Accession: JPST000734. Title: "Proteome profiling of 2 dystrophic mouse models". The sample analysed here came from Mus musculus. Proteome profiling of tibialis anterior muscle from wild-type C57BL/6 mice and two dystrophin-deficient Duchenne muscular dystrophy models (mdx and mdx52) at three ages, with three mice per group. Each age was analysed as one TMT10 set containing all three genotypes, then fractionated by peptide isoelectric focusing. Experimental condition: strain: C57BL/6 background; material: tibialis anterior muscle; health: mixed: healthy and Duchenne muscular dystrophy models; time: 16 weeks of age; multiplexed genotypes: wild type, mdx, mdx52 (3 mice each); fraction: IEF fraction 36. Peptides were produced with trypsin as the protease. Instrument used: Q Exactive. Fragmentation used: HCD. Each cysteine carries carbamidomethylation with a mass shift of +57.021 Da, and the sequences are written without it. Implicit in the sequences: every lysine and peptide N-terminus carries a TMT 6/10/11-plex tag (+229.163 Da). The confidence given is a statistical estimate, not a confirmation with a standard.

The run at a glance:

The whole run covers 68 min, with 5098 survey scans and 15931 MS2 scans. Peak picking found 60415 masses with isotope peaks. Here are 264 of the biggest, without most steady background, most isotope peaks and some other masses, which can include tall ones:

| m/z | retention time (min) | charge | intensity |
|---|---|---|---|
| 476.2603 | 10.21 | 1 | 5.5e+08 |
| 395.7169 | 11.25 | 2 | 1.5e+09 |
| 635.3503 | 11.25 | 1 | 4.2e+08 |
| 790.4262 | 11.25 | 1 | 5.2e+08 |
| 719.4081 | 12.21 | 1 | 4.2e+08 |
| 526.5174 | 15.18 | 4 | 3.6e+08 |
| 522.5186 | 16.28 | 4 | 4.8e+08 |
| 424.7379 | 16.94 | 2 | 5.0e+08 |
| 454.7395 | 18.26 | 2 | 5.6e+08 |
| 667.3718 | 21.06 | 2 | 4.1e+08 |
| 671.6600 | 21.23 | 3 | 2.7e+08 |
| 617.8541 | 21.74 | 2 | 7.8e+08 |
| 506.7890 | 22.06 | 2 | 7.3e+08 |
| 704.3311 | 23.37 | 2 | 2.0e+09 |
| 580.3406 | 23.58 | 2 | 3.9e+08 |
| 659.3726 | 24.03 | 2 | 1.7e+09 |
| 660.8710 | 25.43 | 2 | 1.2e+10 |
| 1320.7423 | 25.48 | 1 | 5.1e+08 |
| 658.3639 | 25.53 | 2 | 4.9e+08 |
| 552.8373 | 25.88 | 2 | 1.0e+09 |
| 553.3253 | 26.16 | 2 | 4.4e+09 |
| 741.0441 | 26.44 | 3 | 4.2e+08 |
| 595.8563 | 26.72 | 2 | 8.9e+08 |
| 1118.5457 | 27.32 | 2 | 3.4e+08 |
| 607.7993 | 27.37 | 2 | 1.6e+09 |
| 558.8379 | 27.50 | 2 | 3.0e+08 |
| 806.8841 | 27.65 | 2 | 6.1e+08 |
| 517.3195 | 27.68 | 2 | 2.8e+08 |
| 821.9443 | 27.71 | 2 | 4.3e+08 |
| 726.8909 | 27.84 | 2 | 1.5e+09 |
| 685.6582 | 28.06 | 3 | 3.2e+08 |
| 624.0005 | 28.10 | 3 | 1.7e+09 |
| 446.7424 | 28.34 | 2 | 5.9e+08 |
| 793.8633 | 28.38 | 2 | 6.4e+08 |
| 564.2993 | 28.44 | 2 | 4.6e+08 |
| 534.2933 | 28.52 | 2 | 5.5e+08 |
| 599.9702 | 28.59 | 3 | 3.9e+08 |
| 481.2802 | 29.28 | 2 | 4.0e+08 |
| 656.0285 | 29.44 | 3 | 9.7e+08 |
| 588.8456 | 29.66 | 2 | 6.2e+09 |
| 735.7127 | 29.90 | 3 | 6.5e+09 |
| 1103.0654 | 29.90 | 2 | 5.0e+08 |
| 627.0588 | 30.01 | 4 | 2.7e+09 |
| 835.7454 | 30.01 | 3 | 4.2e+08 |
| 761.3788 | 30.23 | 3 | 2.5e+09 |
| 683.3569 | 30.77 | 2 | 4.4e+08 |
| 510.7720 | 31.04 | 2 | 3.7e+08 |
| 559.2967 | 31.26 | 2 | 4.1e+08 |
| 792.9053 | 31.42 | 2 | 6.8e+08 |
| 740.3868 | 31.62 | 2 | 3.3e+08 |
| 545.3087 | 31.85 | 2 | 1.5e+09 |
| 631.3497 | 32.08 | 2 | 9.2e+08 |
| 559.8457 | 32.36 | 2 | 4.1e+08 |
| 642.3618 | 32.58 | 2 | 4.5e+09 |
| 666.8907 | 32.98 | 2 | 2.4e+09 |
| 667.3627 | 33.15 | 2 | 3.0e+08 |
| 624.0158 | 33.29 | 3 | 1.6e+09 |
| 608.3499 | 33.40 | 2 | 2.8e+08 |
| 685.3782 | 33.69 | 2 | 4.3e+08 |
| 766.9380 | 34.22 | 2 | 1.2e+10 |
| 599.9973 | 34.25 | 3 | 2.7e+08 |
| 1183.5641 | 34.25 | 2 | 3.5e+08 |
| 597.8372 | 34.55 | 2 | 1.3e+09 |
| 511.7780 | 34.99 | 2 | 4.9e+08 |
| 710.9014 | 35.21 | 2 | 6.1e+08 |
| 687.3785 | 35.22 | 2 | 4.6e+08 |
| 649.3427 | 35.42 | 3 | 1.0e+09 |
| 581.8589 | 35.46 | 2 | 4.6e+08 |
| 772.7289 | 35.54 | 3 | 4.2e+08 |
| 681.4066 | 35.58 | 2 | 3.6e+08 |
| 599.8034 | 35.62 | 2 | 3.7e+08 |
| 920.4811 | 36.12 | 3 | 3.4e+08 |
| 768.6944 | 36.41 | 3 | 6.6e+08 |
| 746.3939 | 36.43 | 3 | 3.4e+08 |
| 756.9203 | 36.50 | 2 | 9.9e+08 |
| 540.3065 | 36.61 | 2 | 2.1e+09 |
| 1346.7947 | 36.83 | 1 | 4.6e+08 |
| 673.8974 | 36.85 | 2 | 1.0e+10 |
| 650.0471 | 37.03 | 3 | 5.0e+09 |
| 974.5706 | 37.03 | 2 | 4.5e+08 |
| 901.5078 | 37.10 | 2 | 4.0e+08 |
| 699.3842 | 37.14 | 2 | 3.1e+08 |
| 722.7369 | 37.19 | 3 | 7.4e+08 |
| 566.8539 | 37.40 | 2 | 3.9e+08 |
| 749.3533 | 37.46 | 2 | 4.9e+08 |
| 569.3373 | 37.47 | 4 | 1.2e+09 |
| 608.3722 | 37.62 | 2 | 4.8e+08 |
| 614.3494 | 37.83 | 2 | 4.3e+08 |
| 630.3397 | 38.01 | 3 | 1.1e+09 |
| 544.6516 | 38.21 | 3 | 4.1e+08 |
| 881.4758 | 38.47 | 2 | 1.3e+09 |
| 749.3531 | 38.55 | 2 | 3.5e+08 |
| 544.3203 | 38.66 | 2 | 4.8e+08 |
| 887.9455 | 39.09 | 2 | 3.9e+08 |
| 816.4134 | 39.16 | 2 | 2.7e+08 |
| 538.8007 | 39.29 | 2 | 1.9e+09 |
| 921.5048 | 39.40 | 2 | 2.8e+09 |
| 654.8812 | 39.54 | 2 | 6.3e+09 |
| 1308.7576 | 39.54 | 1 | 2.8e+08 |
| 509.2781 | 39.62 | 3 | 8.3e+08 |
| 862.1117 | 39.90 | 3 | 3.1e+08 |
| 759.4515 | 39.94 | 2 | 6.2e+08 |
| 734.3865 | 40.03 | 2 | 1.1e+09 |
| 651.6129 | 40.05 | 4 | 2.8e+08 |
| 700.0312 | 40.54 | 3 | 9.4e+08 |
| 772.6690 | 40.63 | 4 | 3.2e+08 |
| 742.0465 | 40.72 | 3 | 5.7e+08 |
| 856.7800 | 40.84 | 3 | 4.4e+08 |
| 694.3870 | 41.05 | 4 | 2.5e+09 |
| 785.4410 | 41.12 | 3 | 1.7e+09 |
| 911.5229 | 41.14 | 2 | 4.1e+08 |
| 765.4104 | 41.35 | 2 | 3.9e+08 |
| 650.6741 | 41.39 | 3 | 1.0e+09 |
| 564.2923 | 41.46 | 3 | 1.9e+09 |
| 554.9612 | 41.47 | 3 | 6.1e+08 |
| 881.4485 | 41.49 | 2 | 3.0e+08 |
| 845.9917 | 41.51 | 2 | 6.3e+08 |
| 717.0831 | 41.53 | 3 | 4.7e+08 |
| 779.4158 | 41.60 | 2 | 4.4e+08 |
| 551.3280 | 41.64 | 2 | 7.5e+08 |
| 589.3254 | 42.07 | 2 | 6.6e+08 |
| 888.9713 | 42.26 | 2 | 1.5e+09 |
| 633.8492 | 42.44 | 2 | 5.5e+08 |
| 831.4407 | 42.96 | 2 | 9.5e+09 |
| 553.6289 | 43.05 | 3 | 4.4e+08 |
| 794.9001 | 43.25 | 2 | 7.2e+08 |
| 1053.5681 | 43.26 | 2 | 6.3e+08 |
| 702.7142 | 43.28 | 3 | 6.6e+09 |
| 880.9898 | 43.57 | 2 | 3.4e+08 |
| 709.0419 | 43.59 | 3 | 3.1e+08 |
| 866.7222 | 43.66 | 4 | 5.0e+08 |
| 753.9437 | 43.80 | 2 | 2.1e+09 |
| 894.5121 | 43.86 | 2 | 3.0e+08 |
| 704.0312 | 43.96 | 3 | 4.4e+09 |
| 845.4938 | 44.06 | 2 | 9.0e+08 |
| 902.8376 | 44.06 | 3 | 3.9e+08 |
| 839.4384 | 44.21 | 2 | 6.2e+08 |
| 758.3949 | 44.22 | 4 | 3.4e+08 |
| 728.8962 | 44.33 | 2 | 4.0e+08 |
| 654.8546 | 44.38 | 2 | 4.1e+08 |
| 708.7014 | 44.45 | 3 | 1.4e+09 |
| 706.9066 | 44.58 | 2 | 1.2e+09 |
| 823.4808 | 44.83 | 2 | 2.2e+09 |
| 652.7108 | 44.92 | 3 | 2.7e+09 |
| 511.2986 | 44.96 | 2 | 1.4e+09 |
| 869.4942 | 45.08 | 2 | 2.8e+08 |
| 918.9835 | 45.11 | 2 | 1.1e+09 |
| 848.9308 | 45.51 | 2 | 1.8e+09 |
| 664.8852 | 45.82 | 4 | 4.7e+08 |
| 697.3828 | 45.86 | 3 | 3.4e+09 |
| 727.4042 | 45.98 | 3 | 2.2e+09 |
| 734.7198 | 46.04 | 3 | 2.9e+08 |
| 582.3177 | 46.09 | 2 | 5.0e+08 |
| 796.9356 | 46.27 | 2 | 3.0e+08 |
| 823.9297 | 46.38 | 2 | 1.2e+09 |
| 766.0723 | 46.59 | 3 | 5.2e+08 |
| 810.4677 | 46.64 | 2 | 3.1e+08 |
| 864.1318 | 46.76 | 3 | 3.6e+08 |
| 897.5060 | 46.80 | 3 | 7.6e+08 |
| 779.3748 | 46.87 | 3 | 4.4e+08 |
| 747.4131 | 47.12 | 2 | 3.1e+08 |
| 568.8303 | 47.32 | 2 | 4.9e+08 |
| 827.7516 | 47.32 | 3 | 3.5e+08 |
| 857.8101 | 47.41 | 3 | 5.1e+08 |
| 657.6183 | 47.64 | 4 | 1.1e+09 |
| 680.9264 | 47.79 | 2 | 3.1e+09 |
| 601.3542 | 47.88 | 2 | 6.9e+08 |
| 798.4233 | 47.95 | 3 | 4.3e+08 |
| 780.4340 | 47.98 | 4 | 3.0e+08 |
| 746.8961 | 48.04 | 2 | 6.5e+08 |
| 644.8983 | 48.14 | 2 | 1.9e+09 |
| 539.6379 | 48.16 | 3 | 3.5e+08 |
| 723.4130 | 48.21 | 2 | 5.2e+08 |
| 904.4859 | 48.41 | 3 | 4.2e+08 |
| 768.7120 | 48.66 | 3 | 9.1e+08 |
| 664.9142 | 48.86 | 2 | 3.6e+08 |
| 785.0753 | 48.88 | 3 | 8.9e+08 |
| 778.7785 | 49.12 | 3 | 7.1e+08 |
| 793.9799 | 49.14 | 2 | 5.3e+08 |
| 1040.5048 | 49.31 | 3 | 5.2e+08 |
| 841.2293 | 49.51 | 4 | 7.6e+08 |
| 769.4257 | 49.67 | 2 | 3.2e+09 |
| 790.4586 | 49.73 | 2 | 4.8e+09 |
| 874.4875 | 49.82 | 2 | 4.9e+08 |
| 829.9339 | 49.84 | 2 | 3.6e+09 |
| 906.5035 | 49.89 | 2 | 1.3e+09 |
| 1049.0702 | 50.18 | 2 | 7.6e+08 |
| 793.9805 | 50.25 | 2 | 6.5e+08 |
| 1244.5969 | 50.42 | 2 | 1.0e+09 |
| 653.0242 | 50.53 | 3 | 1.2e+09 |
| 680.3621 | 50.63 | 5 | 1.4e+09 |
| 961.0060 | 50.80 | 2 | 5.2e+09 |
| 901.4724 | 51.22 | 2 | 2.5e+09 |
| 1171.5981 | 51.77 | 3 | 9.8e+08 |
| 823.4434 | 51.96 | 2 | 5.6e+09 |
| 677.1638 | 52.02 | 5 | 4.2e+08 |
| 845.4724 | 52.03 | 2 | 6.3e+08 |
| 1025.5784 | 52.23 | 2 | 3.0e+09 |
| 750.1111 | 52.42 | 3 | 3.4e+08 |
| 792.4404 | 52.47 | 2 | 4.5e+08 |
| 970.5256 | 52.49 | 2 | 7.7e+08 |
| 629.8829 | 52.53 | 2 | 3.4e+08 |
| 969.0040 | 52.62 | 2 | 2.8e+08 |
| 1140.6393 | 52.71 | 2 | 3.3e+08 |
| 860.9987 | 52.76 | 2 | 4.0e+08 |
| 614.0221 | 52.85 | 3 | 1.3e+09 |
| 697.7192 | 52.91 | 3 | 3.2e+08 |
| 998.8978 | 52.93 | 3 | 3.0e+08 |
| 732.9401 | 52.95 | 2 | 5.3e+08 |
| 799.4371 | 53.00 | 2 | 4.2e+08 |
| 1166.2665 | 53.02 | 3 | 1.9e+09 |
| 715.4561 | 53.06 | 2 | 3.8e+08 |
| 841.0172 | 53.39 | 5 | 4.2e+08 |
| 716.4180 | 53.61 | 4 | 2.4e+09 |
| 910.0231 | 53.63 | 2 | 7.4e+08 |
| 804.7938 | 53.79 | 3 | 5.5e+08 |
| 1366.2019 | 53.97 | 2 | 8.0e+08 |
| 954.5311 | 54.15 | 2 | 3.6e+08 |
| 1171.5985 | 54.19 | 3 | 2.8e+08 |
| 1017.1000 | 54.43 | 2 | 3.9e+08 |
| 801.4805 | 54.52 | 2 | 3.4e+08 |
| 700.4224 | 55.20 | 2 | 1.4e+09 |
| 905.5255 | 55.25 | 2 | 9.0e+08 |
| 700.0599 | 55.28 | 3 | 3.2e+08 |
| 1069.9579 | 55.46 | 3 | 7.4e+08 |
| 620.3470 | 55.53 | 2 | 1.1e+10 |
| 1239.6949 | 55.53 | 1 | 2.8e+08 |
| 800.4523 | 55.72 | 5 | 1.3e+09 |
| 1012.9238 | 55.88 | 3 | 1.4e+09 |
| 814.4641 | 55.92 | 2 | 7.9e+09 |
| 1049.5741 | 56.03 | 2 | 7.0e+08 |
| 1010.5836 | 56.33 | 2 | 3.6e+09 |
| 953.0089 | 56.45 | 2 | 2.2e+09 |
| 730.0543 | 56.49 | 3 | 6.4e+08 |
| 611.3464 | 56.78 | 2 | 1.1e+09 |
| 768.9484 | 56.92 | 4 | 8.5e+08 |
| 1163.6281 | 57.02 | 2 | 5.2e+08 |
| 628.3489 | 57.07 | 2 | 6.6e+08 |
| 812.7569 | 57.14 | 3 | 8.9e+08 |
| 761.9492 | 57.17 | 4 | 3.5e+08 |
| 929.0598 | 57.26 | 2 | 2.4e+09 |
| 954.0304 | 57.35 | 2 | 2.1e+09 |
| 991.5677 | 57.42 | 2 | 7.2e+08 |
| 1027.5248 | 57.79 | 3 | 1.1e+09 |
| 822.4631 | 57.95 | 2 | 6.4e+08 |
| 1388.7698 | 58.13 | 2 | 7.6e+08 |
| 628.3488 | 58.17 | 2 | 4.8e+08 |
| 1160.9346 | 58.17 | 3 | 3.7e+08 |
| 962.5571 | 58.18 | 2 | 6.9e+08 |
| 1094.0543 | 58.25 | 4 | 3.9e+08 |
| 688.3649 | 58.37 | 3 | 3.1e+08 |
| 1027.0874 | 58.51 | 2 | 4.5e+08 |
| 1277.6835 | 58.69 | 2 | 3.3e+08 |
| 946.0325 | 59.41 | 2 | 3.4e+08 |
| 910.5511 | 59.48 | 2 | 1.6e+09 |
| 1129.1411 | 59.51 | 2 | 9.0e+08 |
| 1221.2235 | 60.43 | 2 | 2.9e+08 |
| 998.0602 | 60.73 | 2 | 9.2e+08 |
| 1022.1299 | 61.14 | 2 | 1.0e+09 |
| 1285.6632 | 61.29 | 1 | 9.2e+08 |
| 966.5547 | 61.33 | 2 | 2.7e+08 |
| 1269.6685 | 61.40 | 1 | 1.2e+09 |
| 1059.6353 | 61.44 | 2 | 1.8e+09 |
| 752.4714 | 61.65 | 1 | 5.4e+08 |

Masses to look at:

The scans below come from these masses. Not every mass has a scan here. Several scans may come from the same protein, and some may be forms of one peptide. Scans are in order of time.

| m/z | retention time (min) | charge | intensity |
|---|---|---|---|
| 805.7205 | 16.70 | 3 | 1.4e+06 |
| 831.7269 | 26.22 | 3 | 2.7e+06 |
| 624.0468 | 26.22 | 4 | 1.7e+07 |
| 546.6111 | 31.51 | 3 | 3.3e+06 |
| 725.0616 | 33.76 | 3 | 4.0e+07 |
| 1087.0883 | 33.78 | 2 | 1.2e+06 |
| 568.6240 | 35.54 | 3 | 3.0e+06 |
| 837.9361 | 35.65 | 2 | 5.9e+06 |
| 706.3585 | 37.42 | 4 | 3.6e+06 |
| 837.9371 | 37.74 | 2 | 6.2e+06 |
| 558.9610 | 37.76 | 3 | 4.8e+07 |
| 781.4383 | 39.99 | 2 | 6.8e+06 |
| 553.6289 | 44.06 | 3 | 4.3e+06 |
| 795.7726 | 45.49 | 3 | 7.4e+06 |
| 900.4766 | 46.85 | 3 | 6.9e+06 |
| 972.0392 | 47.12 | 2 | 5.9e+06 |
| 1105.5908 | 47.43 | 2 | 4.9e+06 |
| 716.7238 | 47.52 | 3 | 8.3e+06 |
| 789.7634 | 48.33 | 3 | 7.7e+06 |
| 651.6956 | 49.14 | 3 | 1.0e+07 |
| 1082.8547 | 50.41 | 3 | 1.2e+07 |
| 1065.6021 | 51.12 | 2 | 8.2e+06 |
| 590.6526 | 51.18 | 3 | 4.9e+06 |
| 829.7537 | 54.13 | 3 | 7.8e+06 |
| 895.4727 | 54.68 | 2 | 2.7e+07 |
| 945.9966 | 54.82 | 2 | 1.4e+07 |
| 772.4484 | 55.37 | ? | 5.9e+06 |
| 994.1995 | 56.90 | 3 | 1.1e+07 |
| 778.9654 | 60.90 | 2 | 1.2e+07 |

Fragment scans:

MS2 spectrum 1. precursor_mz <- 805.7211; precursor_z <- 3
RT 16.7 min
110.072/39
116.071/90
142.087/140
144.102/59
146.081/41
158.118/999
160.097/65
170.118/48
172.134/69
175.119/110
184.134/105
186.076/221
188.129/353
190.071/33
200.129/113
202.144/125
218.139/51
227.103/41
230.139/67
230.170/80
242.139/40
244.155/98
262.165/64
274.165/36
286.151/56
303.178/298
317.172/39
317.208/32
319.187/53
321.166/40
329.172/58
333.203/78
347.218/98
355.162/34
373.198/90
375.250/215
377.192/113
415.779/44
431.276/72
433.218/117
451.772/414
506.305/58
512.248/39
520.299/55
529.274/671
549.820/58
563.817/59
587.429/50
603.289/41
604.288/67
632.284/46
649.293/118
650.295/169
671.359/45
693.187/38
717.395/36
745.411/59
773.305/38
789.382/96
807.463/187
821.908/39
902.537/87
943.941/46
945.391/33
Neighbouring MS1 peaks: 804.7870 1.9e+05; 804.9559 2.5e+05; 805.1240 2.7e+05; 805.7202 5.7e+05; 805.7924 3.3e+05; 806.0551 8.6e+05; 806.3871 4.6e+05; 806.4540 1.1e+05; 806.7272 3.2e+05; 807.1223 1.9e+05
Candidates, best first: unassigned

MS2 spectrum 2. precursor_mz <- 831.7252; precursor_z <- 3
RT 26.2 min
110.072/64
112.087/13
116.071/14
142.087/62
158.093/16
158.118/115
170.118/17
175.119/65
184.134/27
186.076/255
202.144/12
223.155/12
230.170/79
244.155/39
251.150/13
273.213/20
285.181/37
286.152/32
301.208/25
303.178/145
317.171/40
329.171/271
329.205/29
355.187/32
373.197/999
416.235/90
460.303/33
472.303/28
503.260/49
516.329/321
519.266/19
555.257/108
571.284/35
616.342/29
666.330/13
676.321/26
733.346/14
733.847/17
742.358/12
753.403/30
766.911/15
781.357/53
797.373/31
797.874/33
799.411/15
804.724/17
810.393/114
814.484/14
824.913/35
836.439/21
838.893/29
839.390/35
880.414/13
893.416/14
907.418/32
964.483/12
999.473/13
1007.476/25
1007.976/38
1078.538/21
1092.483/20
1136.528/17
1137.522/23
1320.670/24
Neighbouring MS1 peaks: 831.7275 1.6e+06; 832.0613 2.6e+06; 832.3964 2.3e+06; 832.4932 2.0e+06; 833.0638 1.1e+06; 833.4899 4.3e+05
Candidates, best first:
* ADSYDRGDLENQM[Oxidation]HIAEQR (high)
Identified fragments:
H immonium: 110.072
R-NH3 immonium: 112.087
y1-NH3: 158.093
y1: 175.119
cleaved tag: 230.170
a1: 273.213
y2-NH3: 286.152
b1: 301.208
y2: 303.178
b2: 416.235
b8++: 555.257
y5: 616.342
b4: 666.330
b10++: 676.321
b11++: 733.346
b11++ iso1: 733.847
y6: 753.403
b5: 781.357
b12++: 797.373
b12++ iso1: 797.874
precursor-CH4SO+++: 810.393
y7-CH4SO: 836.439
y9-CH4SO: 1078.538
b8-NH3: 1092.483
y11-CH4SO: 1320.670

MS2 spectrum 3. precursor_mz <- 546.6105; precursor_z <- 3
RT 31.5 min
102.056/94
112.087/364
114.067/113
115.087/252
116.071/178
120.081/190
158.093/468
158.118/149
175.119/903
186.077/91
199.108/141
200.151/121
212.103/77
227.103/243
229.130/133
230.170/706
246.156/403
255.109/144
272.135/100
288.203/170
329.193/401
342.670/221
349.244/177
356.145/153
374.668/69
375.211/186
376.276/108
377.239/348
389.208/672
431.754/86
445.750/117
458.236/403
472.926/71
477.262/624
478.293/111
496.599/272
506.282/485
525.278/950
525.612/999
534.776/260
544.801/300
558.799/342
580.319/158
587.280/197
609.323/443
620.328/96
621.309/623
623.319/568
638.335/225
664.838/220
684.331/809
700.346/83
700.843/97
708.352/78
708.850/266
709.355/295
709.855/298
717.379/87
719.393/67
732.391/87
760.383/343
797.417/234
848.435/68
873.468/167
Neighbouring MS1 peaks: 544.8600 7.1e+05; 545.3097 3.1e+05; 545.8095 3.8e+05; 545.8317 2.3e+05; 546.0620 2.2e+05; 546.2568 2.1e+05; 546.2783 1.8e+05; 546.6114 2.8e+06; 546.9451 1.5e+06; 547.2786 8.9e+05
Candidates, best first:
* FEDRLPEEM[Oxidation]AR (high)
Identified fragments:
E immonium: 102.056
R-NH3 immonium: 112.087
F immonium: 120.081
y1-NH3: 158.093
y1: 175.119
y2-NH3: 229.130
cleaved tag: 230.170
y2: 246.156
y3-CH4SO: 329.193
y6-CH4SO++: 342.670
a1: 349.244
internal PEE: 356.145
y6++: 374.668
b1: 377.239
b4++: 389.208
b5++: 445.750
y4-CH4SO: 458.236
b2: 506.282
precursor-CH4SO+++: 525.278
precursor-CH4SO+++ iso1: 525.612
b7++: 558.799
y5-CH4SO: 587.280
b3: 621.309
b8++: 623.319
y6-CH4SO: 684.331
b4-NH3: 760.383
y7-CH4SO: 797.417
b5-NH3: 873.468

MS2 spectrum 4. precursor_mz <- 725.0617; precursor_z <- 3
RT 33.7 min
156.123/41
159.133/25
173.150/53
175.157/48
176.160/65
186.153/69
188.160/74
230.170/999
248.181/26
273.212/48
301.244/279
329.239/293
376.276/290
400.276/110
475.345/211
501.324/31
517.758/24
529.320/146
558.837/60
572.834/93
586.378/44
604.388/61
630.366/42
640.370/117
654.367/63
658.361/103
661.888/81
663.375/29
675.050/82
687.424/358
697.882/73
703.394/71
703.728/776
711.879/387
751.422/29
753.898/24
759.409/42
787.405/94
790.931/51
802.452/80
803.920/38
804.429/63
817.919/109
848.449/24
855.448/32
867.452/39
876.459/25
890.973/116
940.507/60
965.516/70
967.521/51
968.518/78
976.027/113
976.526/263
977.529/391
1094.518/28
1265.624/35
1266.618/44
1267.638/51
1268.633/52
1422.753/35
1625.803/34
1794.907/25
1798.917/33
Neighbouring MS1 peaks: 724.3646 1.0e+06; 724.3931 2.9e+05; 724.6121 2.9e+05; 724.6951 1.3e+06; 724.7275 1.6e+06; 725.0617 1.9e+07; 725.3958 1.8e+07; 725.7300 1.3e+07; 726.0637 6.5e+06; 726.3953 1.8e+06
Candidates, best first:
* VAEEEKYDM[Oxidation]EVK (high)
Identified fragments:
cleaved tag: 230.170
a1: 301.244
b1: 329.239
y1: 376.276
b2: 400.276
y2: 475.345
a3: 501.324
b3: 529.320
b6++: 572.834
y3-H2O: 586.378
y3: 604.388
a4: 630.366
b7++: 654.367
b4: 658.361
y4-CH4SO: 687.424
precursor-CH4SO+++: 703.728
b8++: 711.879
y4: 751.422
a5: 759.409
b5: 787.405
y5-CH4SO: 802.452
y6-CH4SO: 965.516
b8: 1422.753

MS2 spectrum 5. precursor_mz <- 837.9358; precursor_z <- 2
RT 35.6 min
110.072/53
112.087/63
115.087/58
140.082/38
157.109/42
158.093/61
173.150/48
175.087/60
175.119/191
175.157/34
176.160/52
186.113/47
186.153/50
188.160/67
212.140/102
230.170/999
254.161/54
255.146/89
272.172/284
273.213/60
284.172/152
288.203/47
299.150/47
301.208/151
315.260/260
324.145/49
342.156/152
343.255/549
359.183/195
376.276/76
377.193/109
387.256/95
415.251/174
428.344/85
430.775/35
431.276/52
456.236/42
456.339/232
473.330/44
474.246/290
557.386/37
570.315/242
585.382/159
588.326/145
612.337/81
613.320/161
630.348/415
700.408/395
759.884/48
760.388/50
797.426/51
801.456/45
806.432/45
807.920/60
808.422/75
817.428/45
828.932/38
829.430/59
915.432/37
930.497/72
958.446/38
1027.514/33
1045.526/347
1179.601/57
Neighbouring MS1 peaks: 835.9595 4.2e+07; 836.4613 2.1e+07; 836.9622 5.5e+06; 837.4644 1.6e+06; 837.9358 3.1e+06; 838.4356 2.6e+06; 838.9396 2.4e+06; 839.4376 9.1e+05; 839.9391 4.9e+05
Candidates, best first:
* LIEDTEDW[Oxidation]RPR (medium)
Identified fragments:
R-NH3 immonium: 112.087
y1-H2O: 157.109
y1-NH3: 158.093
y1: 175.119
cleaved tag: 230.170
y2-H2O: 254.161
y2-NH3: 255.146
y2: 272.172
a1: 315.260
b1: 343.255
internal W[Oxidation]R: 359.183
a2: 428.344
internal W[Oxidation]RP: 456.236
b2: 456.339
a3: 557.386
b3: 585.382
y4-H2O: 612.337
y4-NH3: 613.320
y4: 630.348
b4: 700.408
b5: 801.456
precursor-H2O++: 828.932
precursor-NH3++: 829.430
b6: 930.497
y7-NH3: 958.446
b7-H2O: 1027.514
b7: 1045.526

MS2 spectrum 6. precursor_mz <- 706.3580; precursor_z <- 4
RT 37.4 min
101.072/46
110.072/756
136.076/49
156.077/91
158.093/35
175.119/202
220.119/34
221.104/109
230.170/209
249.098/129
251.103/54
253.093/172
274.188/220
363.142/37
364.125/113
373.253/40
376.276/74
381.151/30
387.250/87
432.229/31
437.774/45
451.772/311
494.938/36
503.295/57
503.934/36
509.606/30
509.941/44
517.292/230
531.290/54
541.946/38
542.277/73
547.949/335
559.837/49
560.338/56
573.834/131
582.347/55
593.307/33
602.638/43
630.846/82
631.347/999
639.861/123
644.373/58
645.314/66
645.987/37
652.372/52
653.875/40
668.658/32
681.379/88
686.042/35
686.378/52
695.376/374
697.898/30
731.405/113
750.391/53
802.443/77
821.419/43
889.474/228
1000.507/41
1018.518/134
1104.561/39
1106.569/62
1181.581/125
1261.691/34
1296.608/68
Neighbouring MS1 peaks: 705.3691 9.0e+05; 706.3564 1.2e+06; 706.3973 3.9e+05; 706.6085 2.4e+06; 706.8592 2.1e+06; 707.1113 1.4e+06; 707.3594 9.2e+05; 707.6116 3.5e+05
Candidates, best first:
* GKEEMLN[Deamidated]QHDYESASLQEVR (fairly high)
Identified fragments:
Q immonium: 101.072
H immonium: 110.072
Y immonium: 136.076
y1-NH3: 158.093
y1: 175.119
cleaved tag: 230.170
internal HD: 253.093
y2: 274.188
internal N[Deamidated]QH: 381.151
b3++: 387.250
b4++: 451.772
b9+++: 509.606
b9+++ iso1: 509.941
b5++: 517.292
y4: 531.290
b10+++: 547.949
b6++: 573.834
b7++: 631.347
y5: 644.373
b12+++: 645.314
b8-H2O++: 686.378
b8++: 695.376
y6: 731.405
y7: 802.443
b10++: 821.419
y8: 889.474
y9-H2O: 1000.507
y9: 1018.518
y10: 1181.581
b7: 1261.691
y11: 1296.608

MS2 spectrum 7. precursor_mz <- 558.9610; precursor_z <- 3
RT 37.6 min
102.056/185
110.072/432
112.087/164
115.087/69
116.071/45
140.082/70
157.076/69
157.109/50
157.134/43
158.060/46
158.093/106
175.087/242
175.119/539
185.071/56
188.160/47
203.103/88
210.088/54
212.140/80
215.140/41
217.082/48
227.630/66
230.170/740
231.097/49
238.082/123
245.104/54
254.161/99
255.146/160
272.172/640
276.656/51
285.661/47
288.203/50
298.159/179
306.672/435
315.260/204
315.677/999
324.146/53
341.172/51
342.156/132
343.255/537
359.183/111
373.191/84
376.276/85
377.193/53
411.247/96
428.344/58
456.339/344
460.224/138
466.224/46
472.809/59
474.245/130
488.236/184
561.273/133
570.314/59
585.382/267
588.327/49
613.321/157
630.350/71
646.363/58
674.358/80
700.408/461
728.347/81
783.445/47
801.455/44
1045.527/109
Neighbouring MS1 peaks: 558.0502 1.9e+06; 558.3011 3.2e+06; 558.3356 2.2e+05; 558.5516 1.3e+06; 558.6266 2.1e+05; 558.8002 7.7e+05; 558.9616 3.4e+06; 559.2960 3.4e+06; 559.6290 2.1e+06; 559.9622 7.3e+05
Candidates, best first:
* LIEDTEDW[Oxidation]RPR (medium)
Identified fragments:
E immonium: 102.056
R-NH3 immonium: 112.087
y1-H2O: 157.109
y1-NH3: 158.093
y1: 175.119
internal TE-CO: 203.103
internal DT: 217.082
cleaved tag: 230.170
internal TE: 231.097
y2-H2O: 254.161
y2-NH3: 255.146
y2: 272.172
a1: 315.260
y4++: 315.677
b1: 343.255
internal W[Oxidation]R: 359.183
y5++: 373.191
y3-NH3: 411.247
a2: 428.344
b2: 456.339
y7++: 488.236
b3: 585.382
y4-NH3: 613.321
y4: 630.350
b4: 700.408
y5-NH3: 728.347
b5-H2O: 783.445
b5: 801.455
b7: 1045.527

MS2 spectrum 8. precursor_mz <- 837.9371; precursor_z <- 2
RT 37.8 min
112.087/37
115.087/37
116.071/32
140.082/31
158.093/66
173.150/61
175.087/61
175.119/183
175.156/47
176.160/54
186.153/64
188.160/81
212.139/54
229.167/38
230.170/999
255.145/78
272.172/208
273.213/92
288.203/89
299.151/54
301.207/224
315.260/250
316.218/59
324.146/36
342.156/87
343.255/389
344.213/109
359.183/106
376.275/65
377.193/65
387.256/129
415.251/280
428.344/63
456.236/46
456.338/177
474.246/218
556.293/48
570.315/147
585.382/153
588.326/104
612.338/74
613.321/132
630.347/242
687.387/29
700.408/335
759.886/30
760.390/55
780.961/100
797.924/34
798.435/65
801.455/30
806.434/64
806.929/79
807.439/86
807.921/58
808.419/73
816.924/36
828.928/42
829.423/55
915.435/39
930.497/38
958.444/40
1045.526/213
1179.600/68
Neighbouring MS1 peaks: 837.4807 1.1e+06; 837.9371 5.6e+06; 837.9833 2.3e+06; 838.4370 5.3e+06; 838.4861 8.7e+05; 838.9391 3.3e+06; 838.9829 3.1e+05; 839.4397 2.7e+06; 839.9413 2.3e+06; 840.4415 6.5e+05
Candidates, best first:
* LIEDTEDW[Oxidation]RPR (medium)
Identified fragments:
R-NH3 immonium: 112.087
y1-NH3: 158.093
y1: 175.119
cleaved tag: 230.170
y2-NH3: 255.145
y2: 272.172
a1: 315.260
b1: 343.255
a2: 428.344
internal W[Oxidation]RP: 456.236
b2: 456.338
b3: 585.382
y4-H2O: 612.338
y4-NH3: 613.321
y4: 630.347
b4: 700.408
b5: 801.455
precursor-H2O++: 828.928
precursor-NH3++: 829.423
b6: 930.497
y7-NH3: 958.444
b7: 1045.526

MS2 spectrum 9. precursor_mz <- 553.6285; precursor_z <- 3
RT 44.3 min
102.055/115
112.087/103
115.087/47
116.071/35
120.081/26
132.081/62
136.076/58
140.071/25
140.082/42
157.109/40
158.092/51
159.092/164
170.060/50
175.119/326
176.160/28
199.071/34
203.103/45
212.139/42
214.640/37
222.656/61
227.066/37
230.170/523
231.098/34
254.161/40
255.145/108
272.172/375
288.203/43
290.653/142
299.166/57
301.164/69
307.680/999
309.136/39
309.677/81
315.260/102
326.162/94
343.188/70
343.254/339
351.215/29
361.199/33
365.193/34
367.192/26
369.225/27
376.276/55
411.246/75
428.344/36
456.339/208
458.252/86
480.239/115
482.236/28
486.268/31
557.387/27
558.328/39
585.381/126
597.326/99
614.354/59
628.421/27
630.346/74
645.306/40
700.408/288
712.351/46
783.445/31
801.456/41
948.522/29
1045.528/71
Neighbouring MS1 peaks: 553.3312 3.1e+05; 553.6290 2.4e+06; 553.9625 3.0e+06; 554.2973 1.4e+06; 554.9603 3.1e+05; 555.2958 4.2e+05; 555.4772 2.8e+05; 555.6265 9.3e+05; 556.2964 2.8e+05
Candidates, best first:
* LIEDTEDWRPR (high)
Identified fragments:
E immonium: 102.055
R-NH3 immonium: 112.087
y1-H2O: 157.109
y1-NH3: 158.092
W immonium: 159.092
y1: 175.119
internal TE-CO: 203.103
y3++: 214.640
cleaved tag: 230.170
internal TE: 231.098
y2-H2O: 254.161
y2-NH3: 255.145
y2: 272.172
y4-NH3++: 299.166
y4++: 307.680
a1: 315.260
internal WR: 343.188
b1: 343.254
y5++: 365.193
y3-NH3: 411.246
a2: 428.344
b2: 456.339
y7++: 480.239
a3: 557.387
b3: 585.381
y4-NH3: 597.326
y4: 614.354
b4: 700.408
y5-NH3: 712.351
b5-H2O: 783.445
b5: 801.456
b7: 1045.528

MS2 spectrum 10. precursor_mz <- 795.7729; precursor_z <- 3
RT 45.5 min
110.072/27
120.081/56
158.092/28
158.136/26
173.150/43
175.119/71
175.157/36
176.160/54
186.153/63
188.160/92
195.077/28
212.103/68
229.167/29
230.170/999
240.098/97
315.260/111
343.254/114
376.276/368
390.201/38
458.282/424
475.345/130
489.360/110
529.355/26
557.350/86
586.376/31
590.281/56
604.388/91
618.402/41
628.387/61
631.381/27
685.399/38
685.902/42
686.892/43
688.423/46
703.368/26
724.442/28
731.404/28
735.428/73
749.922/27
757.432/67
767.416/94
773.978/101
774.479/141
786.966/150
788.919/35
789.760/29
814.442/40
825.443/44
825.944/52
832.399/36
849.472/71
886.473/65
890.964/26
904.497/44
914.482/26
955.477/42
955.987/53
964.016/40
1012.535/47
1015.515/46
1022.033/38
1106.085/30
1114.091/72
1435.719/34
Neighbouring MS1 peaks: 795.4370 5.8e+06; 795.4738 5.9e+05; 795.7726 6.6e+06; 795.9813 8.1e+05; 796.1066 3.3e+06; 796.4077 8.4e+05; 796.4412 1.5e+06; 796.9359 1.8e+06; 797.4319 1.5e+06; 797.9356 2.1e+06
Compared with scan 4, the neutral mass is about 212.13 Da heavier. Shared peaks include scan 4's y1, y2 and y3.
Candidates, best first:
* IDVAEEEKYDMEVK (fairly high)
Identified fragments:
cleaved tag: 230.170
a1: 315.260
b1: 343.254
y1: 376.276
b2: 458.282
y2: 475.345
a3: 529.355
b3: 557.350
y3-H2O: 586.376
y3: 604.388
b4: 628.387
b8++: 686.892
y4: 735.428
b5: 757.432
precursor-H2O+++: 789.760
b6: 886.473
b12++: 955.987
b7: 1015.515

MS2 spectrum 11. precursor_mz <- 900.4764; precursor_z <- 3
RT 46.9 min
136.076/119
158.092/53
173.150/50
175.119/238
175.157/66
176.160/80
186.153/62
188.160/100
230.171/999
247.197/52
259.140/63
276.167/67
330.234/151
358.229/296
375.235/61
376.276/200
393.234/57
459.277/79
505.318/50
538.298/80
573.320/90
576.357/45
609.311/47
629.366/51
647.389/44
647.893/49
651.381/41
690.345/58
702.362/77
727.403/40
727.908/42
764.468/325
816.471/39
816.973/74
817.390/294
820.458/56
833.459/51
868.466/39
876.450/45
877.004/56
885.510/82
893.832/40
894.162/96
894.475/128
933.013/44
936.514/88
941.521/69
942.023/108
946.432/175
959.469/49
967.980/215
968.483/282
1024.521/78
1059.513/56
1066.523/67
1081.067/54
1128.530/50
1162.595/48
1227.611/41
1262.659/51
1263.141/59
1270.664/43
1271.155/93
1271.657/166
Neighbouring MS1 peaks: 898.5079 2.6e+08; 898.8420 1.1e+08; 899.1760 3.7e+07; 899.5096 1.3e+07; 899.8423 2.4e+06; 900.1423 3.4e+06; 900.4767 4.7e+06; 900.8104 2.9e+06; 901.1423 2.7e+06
Candidates, best first:
* QTNEDELSVCKGDIIYVTR isolated at M+1 (high)
Identified fragments:
Y immonium: 136.076
y1-NH3: 158.092
y1: 175.119
cleaved tag: 230.171
y2-NH3: 259.140
y2: 276.167
a1: 330.234
b1: 358.229
y3: 375.235
b2: 459.277
y4: 538.298
b3: 573.320
y9++: 647.389
y9++ iso1: 647.893
y5: 651.381
internal CKGD: 690.345
b4: 702.362
y10++: 727.403
y10++ iso1: 727.908
y6: 764.468
b5: 817.390
y12++: 820.458
y13++: 877.004
precursor-NH3+++: 894.475
y14-NH3++: 933.013
y8: 936.514
y14++: 941.521
y14++ iso1: 942.023
b6: 946.432
b13-NH3++: 959.469
b13++: 967.980
b13++ iso1: 968.483
b14++: 1024.521
b7: 1059.513
b15++: 1081.067
b8-H2O: 1128.530
b16++: 1162.595
b9-H2O: 1227.611
b18++: 1262.659

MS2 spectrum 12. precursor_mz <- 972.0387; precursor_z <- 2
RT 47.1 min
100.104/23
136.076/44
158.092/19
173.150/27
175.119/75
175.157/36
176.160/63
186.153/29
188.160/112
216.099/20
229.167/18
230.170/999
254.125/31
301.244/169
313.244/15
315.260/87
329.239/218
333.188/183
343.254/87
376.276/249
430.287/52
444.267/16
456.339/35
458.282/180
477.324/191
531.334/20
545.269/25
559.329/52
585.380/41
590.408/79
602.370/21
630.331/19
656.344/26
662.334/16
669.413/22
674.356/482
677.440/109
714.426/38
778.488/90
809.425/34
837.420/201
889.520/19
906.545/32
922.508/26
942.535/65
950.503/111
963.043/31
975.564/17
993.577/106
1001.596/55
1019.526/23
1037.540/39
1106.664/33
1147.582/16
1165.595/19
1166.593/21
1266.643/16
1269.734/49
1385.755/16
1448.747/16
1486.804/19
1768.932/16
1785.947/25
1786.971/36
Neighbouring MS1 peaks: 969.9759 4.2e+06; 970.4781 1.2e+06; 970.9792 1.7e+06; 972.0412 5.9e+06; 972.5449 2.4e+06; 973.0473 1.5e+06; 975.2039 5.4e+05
Candidates, best first:
* VETDYISQTSLTK (high)
Identified fragments:
Y immonium: 136.076
internal SQ: 216.099
cleaved tag: 230.170
a1: 301.244
b1: 329.239
y1: 376.276
a2: 430.287
b2: 458.282
y2: 477.324
a3: 531.334
b3: 559.329
y3: 590.408
b4-H2O: 656.344
b4: 674.356
y4: 677.440
y5: 778.488
a5: 809.425
b5: 837.420
y6-NH3: 889.520
y6: 906.545
a6: 922.508
b6: 950.503
precursor-H2O++: 963.043
y7-H2O: 975.564
y7: 993.577
b7-H2O: 1019.526
b7: 1037.540
y8: 1106.664
b8-H2O: 1147.582
b8: 1165.595
b8 iso1: 1166.593
b9: 1266.643
y9: 1269.734
b11-H2O: 1448.747

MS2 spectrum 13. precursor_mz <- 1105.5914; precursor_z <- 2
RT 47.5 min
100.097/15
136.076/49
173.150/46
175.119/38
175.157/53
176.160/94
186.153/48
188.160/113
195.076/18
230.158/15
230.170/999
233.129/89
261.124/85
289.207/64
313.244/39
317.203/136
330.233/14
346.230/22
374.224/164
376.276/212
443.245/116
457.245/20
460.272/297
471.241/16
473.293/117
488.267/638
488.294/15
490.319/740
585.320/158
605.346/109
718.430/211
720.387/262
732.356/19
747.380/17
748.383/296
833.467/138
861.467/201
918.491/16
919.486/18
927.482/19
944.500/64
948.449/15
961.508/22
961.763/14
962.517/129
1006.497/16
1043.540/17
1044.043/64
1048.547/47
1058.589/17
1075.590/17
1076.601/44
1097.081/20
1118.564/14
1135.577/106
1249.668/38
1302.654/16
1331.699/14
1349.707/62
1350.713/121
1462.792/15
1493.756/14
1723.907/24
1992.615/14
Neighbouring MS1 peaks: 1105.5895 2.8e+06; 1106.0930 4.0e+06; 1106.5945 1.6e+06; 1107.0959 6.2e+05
Candidates, best first:
* SGNPYITLSSQDIN[Deamidated]NK (high)
Identified fragments:
Y immonium: 136.076
cleaved tag: 230.170
internal PY-CO: 233.129
internal PY: 261.124
a1: 289.207
b1: 317.203
a2: 346.230
b2: 374.224
y1: 376.276
a3: 460.272
b3-NH3: 471.241
y2-NH3: 473.293
b3: 488.267
y2: 490.319
b4: 585.320
y3: 605.346
y4: 718.430
a5: 720.387
b5: 748.383
a6: 833.467
b6: 861.467
b7-H2O: 944.500
y6: 961.508
b7: 962.517
y7: 1048.547
b8: 1075.590
precursor-NH3++: 1097.081
y8: 1135.577
b10: 1249.668
y10-H2O: 1331.699
y10: 1349.707
y11: 1462.792

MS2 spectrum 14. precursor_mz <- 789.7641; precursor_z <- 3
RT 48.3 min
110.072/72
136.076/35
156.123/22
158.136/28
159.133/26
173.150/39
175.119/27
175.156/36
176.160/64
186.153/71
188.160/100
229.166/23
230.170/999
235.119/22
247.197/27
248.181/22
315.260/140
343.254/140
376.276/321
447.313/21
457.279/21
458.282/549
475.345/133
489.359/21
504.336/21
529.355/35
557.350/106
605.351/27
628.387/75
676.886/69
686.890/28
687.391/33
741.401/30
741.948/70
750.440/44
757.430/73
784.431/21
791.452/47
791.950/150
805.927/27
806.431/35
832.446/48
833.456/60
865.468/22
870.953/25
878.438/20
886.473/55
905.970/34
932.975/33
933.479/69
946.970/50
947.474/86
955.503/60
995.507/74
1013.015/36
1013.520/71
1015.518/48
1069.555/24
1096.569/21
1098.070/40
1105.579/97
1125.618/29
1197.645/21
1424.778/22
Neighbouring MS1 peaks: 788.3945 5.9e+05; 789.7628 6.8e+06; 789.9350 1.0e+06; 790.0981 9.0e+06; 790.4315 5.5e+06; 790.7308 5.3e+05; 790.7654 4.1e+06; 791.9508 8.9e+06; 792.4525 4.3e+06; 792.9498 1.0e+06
Relative to scan 10, this peptide measures about 18.03 Da lighter. Shared peaks include scan 10's b3, b4, b5, b6, b7, b8++, y1 and y2. Shifted by that mass, divided by the ion's charge: that scan's b12++ to 946.970.
Candidates, best first:
* IDVAEEEKYD[Dehydrated]MEVK (medium)
* IDVAEEEKYDME[Dehydrated]VK (very low)
Too few site-determining ions to place the modification firmly.
Identified fragments, assuming the first:
Y immonium: 136.076
cleaved tag: 230.170
a1: 315.260
b1: 343.254
y1: 376.276
b2: 458.282
y2: 475.345
a3: 529.355
b3: 557.350
b4: 628.387
y7++: 676.886
b8++: 686.890
b8++ iso1: 687.391
y8++: 741.401
b5: 757.430
y9++: 805.927
y9++ iso1: 806.431
y5: 832.446
b6: 886.473
y11++: 905.970
b12++: 946.970
b12++ iso1: 947.474
y12++: 955.503
y6: 995.507
y13++: 1013.015
y13++ iso1: 1013.520
b7: 1015.518

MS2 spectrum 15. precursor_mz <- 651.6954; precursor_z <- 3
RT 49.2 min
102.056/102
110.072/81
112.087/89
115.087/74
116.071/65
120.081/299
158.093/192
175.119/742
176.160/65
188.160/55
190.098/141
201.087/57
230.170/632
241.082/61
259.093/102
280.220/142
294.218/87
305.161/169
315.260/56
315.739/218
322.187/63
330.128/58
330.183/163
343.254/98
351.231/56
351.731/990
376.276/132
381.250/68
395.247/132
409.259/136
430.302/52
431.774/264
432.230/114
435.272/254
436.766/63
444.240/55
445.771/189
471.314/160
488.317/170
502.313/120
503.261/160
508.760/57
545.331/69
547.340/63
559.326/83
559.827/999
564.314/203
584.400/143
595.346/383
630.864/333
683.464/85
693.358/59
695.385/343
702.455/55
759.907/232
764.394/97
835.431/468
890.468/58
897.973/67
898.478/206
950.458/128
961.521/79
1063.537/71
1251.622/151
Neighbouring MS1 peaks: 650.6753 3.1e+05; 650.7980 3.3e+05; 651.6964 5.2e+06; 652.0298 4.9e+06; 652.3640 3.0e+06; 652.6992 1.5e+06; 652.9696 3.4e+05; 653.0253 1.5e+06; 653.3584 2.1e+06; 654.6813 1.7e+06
Candidates, best first:
* KDSTLDAAEEIFR (high)
Identified fragments:
E immonium: 102.056
R-NH3 immonium: 112.087
F immonium: 120.081
y1-NH3: 158.093
y1: 175.119
internal AE: 201.087
cleaved tag: 230.170
internal EE-H2O: 241.082
internal EE: 259.093
b1++: 294.218
y2-NH3: 305.161
y2: 322.187
internal AEE: 330.128
b2++: 351.731
b3++: 395.247
y3: 435.272
b4-H2O++: 436.766
b4++: 445.771
b5++: 502.313
b6++: 559.827
y4: 564.314
b7++: 595.346
b8++: 630.864
y5: 693.358
b9++: 695.385
b2: 702.455
b10++: 759.907
y6: 764.394
y7: 835.431
y8: 950.458
y9: 1063.537
y11: 1251.622

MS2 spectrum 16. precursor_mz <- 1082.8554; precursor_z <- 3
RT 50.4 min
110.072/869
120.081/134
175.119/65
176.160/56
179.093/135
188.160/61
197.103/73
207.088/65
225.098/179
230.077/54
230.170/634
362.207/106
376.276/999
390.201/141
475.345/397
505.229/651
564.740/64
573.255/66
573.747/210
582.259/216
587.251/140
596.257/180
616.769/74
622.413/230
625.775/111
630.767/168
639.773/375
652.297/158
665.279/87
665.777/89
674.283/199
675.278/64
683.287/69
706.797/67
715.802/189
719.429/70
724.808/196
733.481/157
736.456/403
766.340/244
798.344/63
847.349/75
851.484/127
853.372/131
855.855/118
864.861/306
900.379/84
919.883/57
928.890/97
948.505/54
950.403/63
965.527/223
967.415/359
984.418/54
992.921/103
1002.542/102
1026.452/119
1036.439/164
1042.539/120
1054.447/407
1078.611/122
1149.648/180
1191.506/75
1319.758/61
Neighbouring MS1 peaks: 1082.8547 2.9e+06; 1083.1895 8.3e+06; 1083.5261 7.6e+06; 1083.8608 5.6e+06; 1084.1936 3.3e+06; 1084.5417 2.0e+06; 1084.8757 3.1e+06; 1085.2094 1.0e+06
Candidates, best first:
* CDFNSNSHSSTFDAGAGIALNDNFVK (high)
Identified fragments:
H immonium: 110.072
F immonium: 120.081
internal SH-CO: 197.103
internal SH-H2O: 207.088
internal SH: 225.098
internal ND: 230.077
cleaved tag: 230.170
a1: 362.207
y1: 376.276
b1: 390.201
y2: 475.345
b2: 505.229
b8-H2O++: 587.251
b8++: 596.257
y3: 622.413
b9-H2O++: 630.767
b9++: 639.773
b3: 652.297
b10-H2O++: 674.283
b10++: 683.287
y4-NH3: 719.429
b11-H2O++: 724.808
y4: 736.456
b4: 766.340
b12-H2O++: 798.344
y5: 851.484
b5: 853.372
b13-H2O++: 855.855
b13++: 864.861
b14++: 900.379
b15-H2O++: 919.883
b15++: 928.890
y6-NH3: 948.505
y6: 965.527
b6: 967.415
b17++: 992.921
a7: 1026.452
b7-H2O: 1036.439
b7: 1054.447
y7: 1078.611
y8: 1149.648
b8: 1191.506
y10: 1319.758

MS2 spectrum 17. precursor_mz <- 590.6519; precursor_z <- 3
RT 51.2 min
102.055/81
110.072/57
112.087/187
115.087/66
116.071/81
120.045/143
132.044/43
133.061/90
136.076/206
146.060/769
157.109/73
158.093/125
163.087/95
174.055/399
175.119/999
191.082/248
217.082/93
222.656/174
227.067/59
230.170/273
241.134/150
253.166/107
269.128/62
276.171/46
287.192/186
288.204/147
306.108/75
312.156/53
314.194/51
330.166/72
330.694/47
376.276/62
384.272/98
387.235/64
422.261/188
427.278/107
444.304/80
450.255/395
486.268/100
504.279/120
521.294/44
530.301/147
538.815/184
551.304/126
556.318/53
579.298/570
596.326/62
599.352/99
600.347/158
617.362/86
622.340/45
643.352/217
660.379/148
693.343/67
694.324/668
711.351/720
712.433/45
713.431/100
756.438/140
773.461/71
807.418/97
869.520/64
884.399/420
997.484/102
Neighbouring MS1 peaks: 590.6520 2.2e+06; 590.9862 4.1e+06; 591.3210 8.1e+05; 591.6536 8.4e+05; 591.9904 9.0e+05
Candidates, best first:
* GYEDW[Trp->Kynurenin]LLSEIRR (fairly high)
Identified fragments:
E immonium: 102.055
R-NH3 immonium: 112.087
Y immonium: 136.076
y1-H2O: 157.109
y1-NH3: 158.093
y1: 175.119
internal SE: 217.082
y3++: 222.656
cleaved tag: 230.170
b1: 287.192
internal DW[Trp->Kynurenin]: 306.108
internal LSE-H2O: 312.156
y2-NH3: 314.194
internal LSE: 330.166
y5++: 330.694
y6++: 387.235
a2: 422.261
y3-NH3: 427.278
y3: 444.304
b2: 450.255
internal SEIR: 486.268
internal W[Trp->Kynurenin]LLS: 504.279
y8-NH3++: 530.301
y8++: 538.815
a3: 551.304
y4-NH3: 556.318
b3: 579.298
y9++: 596.326
y5-NH3: 643.352
y5: 660.379
b4: 694.324
y6-NH3: 756.438
y6: 773.461
y7-NH3: 869.520
b5: 884.399
b6: 997.484

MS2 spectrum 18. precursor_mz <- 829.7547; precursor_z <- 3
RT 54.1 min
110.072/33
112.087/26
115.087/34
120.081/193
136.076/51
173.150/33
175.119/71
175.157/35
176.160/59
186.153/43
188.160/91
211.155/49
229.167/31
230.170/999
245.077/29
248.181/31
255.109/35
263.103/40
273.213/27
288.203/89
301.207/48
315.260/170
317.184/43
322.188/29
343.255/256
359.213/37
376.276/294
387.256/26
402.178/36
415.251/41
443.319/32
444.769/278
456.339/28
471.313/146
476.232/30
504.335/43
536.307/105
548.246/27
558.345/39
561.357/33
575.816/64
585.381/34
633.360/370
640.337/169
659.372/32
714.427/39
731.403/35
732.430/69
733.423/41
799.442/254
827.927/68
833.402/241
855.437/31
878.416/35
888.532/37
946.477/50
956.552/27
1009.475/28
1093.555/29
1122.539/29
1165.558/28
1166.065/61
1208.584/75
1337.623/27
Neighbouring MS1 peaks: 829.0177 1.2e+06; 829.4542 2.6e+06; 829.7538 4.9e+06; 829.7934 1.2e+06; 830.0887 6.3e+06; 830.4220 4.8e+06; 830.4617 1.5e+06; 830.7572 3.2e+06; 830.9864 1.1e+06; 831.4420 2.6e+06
Candidates, best first:
* LQSCDLFDEFDRVPCK (high)
Identified fragments:
R-NH3 immonium: 112.087
F immonium: 120.081
cleaved tag: 230.170
internal DE: 245.077
internal FD: 263.103
a1: 315.260
y3++: 317.184
b1: 343.255
y1: 376.276
a2: 443.319
y5++: 444.769
b2: 471.313
y2: 536.307
internal EFDR: 548.246
b3: 558.345
y7++: 575.816
y3: 633.360
y8++: 640.337
y4: 732.430
y11++: 827.927
b5: 833.402
b12++: 878.416
y5: 888.532
b7: 1093.555
b8: 1208.584
b9: 1337.623

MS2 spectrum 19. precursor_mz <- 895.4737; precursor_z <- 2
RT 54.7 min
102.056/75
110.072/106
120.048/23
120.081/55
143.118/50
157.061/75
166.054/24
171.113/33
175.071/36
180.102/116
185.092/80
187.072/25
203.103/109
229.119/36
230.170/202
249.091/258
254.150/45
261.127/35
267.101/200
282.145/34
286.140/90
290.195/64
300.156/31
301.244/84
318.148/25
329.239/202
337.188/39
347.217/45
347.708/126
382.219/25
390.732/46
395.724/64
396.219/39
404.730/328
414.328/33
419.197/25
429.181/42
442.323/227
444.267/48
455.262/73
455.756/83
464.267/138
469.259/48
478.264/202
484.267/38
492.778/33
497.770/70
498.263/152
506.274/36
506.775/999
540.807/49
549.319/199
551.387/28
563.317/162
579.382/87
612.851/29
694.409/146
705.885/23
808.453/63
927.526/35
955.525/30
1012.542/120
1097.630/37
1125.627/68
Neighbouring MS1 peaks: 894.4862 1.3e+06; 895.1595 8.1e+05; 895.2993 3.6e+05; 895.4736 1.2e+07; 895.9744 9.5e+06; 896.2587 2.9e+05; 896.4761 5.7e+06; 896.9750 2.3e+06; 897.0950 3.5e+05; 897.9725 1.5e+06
Candidates, best first:
* VIHDNFGIVEGLM[Oxidation]T (high)
Identified fragments:
y1-H2O: 102.056
H immonium: 110.072
F immonium: 120.081
internal GI-CO: 143.118
internal GI: 171.113
internal EG: 187.072
y2-CH4SO: 203.103
internal VE: 229.119
cleaved tag: 230.170
y2-H2O: 249.091
internal LM[Oxidation]: 261.127
y2: 267.101
internal EGL-H2O: 282.145
internal VEG: 286.140
internal EGL: 300.156
a1: 301.244
internal GLM[Oxidation]: 318.148
b1: 329.239
a2: 414.328
y4-H2O: 419.197
b2: 442.323
b7-H2O++: 497.770
b7-NH3++: 498.263
b7++: 506.775
a3: 551.387
b8++: 563.317
b3: 579.382
b9++: 612.851
b4: 694.409
b11++: 705.885
b5: 808.453
a6: 927.526
b6: 955.525
b7: 1012.542
a8: 1097.630
b8: 1125.627

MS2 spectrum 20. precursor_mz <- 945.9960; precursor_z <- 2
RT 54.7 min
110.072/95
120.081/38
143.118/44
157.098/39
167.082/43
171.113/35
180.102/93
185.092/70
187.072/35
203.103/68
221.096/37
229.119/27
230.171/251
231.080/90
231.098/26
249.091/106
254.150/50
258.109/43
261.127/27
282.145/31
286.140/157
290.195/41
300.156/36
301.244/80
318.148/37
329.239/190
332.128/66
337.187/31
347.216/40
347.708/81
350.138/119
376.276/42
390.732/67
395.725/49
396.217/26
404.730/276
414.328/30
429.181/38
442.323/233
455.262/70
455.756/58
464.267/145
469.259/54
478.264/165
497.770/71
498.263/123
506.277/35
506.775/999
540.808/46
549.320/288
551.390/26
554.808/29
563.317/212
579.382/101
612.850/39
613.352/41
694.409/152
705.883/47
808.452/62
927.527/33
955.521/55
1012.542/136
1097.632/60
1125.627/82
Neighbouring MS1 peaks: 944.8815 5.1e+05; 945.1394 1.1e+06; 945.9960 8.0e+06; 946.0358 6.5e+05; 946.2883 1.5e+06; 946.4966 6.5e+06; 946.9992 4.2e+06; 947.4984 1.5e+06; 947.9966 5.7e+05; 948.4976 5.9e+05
Compared with scan 19, this peptide measures about 101.04 Da heavier. Recurring here: that scan's b5, b6, b7, b7++, b8, b8++, b9++ and b11++.
Candidates, best first:
* VIHDNFGIVEGLM[Oxidation]TT (high)
Identified fragments:
H immonium: 110.072
F immonium: 120.081
internal GI-CO: 143.118
internal GI: 171.113
internal EG: 187.072
y2-H2O: 203.103
internal M[Oxidation]T-CO: 221.096
internal VE: 229.119
cleaved tag: 230.171
internal M[Oxidation]T-H2O: 231.080
internal M[Oxidation]T: 249.091
internal LM[Oxidation]: 261.127
internal EGL-H2O: 282.145
internal VEG: 286.140
internal EGL: 300.156
a1: 301.244
internal GLM[Oxidation]: 318.148
b1: 329.239
y3-H2O: 350.138
a2: 414.328
b2: 442.323
b7-H2O++: 497.770
b7-NH3++: 498.263
b7++: 506.775
a3: 551.390
b8-NH3++: 554.808
b8++: 563.317
b3: 579.382
b9++: 612.850
b9++ iso1: 613.352
b4: 694.409
b11++: 705.883
b5: 808.452
a6: 927.527
b6: 955.521
b7: 1012.542
a8: 1097.632
b8: 1125.627

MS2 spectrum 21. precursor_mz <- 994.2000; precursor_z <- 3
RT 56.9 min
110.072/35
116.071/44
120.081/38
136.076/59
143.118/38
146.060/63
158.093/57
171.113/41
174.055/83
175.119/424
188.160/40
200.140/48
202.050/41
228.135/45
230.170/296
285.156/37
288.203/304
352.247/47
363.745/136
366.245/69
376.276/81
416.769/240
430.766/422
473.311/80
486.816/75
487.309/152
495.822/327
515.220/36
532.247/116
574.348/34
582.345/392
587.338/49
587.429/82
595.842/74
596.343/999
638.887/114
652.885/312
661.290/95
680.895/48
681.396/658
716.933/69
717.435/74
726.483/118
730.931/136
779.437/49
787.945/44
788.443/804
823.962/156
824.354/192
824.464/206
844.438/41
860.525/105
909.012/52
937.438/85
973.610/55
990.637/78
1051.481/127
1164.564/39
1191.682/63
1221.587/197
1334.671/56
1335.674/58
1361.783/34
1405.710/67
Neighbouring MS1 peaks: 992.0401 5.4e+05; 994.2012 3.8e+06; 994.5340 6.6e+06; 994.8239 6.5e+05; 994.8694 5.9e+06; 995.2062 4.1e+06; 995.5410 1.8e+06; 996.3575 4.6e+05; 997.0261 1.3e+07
Candidates, best first:
* KGSELW[Dioxidation]LGVDALGLNIYEQNDR (fairly high)
Identified fragments:
Y immonium: 136.076
internal LG-CO: 143.118
y1-NH3: 158.093
internal LG: 171.113
y1: 175.119
internal LN-CO: 200.140
internal LN: 228.135
cleaved tag: 230.170
internal GLN: 285.156
b3++: 366.245
b4++: 430.766
b5++: 487.309
y4-NH3: 515.220
y4: 532.247
b6-H2O++: 587.338
b1: 587.429
b6++: 596.343
b7++: 652.885
y5: 661.290
b8++: 681.396
b9++: 730.931
b10-H2O++: 779.437
b10++: 788.443
b11++: 823.962
y6: 824.354
b11++ iso1: 824.464
b4: 860.525
b13++: 909.012
y7: 937.438
b5: 973.610
y8: 1051.481
y9: 1164.564
b6: 1191.682
y10: 1221.587
y11: 1334.671
y11 iso1: 1335.674
b8: 1361.783
y12: 1405.710

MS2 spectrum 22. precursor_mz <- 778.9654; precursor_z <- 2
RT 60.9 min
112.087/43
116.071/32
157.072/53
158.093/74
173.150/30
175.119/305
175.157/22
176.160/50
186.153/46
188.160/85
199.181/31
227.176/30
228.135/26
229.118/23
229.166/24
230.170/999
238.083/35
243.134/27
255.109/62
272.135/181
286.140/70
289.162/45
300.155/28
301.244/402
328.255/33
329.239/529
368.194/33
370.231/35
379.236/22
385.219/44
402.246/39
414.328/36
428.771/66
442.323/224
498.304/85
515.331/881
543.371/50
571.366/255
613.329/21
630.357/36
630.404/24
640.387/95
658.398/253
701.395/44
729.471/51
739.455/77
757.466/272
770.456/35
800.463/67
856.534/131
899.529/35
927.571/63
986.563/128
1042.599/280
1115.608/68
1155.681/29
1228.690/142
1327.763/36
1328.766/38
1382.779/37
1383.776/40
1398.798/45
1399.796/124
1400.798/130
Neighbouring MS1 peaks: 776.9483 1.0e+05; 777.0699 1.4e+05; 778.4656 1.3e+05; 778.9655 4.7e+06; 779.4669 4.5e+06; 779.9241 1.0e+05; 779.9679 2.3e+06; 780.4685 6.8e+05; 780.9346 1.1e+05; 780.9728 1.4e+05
Candidates, best first:
* VLESVVADLLNR (high)
Identified fragments:
R-NH3 immonium: 112.087
y1-NH3: 158.093
y1: 175.119
internal LL-CO: 199.181
internal LL: 227.176
internal LN: 228.135
internal DL: 229.118
cleaved tag: 230.170
internal LE: 243.134
y2-NH3: 272.135
internal VAD: 286.140
y2: 289.162
internal ADL: 300.155
a1: 301.244
b1: 329.239
y3-NH3: 385.219
y3: 402.246
a2: 414.328
b2: 442.323
y4-NH3: 498.304
y4: 515.331
a3: 543.371
b3: 571.366
y5-NH3: 613.329
y5: 630.357
a4: 630.404
b4-H2O: 640.387
b4: 658.398
y6: 701.395
a5: 729.471
b5-H2O: 739.455
b5: 757.466
precursor-NH3++: 770.456
y7: 800.463
b6: 856.534
y8: 899.529
b7: 927.571
y9: 986.563
b8: 1042.599
y10: 1115.608
b9: 1155.681
y11: 1228.690

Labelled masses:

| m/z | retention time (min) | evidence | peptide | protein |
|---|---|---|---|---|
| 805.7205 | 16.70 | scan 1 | unknown | - |
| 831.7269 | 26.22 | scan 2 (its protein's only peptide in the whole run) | ADSYDRGDLENQM[Oxidation]HIAEQR | Arih2 (rests on one peptide) |
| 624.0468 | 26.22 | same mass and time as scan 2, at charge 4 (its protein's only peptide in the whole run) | ADSYDRGDLENQM[Oxidation]HIAEQR | Arih2 (rests on one peptide) |
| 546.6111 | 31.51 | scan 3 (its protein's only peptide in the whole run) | FEDRLPEEM[Oxidation]AR | Cdc42bpa (rests on one peptide) |
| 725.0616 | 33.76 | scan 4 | VAEEEKYDM[Oxidation]EVK | Tnni2 |
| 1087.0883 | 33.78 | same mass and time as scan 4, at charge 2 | VAEEEKYDM[Oxidation]EVK | Tnni2 |
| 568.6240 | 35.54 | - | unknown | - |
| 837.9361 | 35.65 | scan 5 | LIEDTEDW[Oxidation]RPR (uncertain) | Pdlim5, if the peptide is right |
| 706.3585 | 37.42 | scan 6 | GKEEMLN[Deamidated]QHDYESASLQEVR | Actn3 |
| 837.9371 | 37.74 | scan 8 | LIEDTEDW[Oxidation]RPR (uncertain) | Pdlim5, if the peptide is right |
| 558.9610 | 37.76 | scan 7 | LIEDTEDW[Oxidation]RPR (uncertain) | Pdlim5, if the peptide is right |
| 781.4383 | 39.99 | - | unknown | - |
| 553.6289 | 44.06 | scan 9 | LIEDTEDWRPR | Pdlim5 |
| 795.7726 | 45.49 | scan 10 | IDVAEEEKYDMEVK | Tnni2 |
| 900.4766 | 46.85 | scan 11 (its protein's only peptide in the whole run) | QTNEDELSVCKGDIIYVTR isolated at M+1 | Arhgef6 (rests on one peptide) |
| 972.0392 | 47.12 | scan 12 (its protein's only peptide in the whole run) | VETDYISQTSLTK | Mpeg1 (rests on one peptide) |
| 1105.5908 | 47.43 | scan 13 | SGNPYITLSSQDIN[Deamidated]NK | Actn3 |
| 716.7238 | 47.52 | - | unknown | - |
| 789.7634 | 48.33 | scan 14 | IDVAEEEKYD[Dehydrated]MEVK (site uncertain) | Tnni2 |
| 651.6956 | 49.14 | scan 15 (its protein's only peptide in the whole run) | KDSTLDAAEEIFR | Kyat3 (rests on one peptide) |
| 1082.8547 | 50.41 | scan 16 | CDFNSNSHSSTFDAGAGIALNDNFVK | Gapdh |
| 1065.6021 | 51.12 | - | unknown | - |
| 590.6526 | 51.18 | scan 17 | GYEDW[Trp->Kynurenin]LLSEIRR | Actn3 |
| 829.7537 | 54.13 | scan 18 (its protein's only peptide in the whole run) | LQSCDLFDEFDRVPCK | St3gal6 (rests on one peptide) |
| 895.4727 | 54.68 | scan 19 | VIHDNFGIVEGLM[Oxidation]T | Gapdh |
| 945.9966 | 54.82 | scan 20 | VIHDNFGIVEGLM[Oxidation]TT | Gapdh |
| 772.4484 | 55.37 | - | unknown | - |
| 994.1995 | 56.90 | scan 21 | KGSELW[Dioxidation]LGVDALGLNIYEQNDR | Msn |
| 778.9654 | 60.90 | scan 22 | VLESVVADLLNR | Vps13c |

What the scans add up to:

- Scans 4, 10 and 14: 2 peptides of Troponin I, fast skeletal muscle (Tnni2, P13412). These scans cover residues 72-85 of its 182 residues.
- Scans 6, 13 and 17: 3 peptides of Alpha-actinin-3 (Actn3, O88990). These scans cover residues 390-401, 425-444 and 601-616 of its 900 residues.
- Scans 16, 19 and 20: 3 peptides of Glyceraldehyde-3-phosphate dehydrogenase (Gapdh, P16858). These scans cover residues 161-175 and 282-307 of its 333 residues.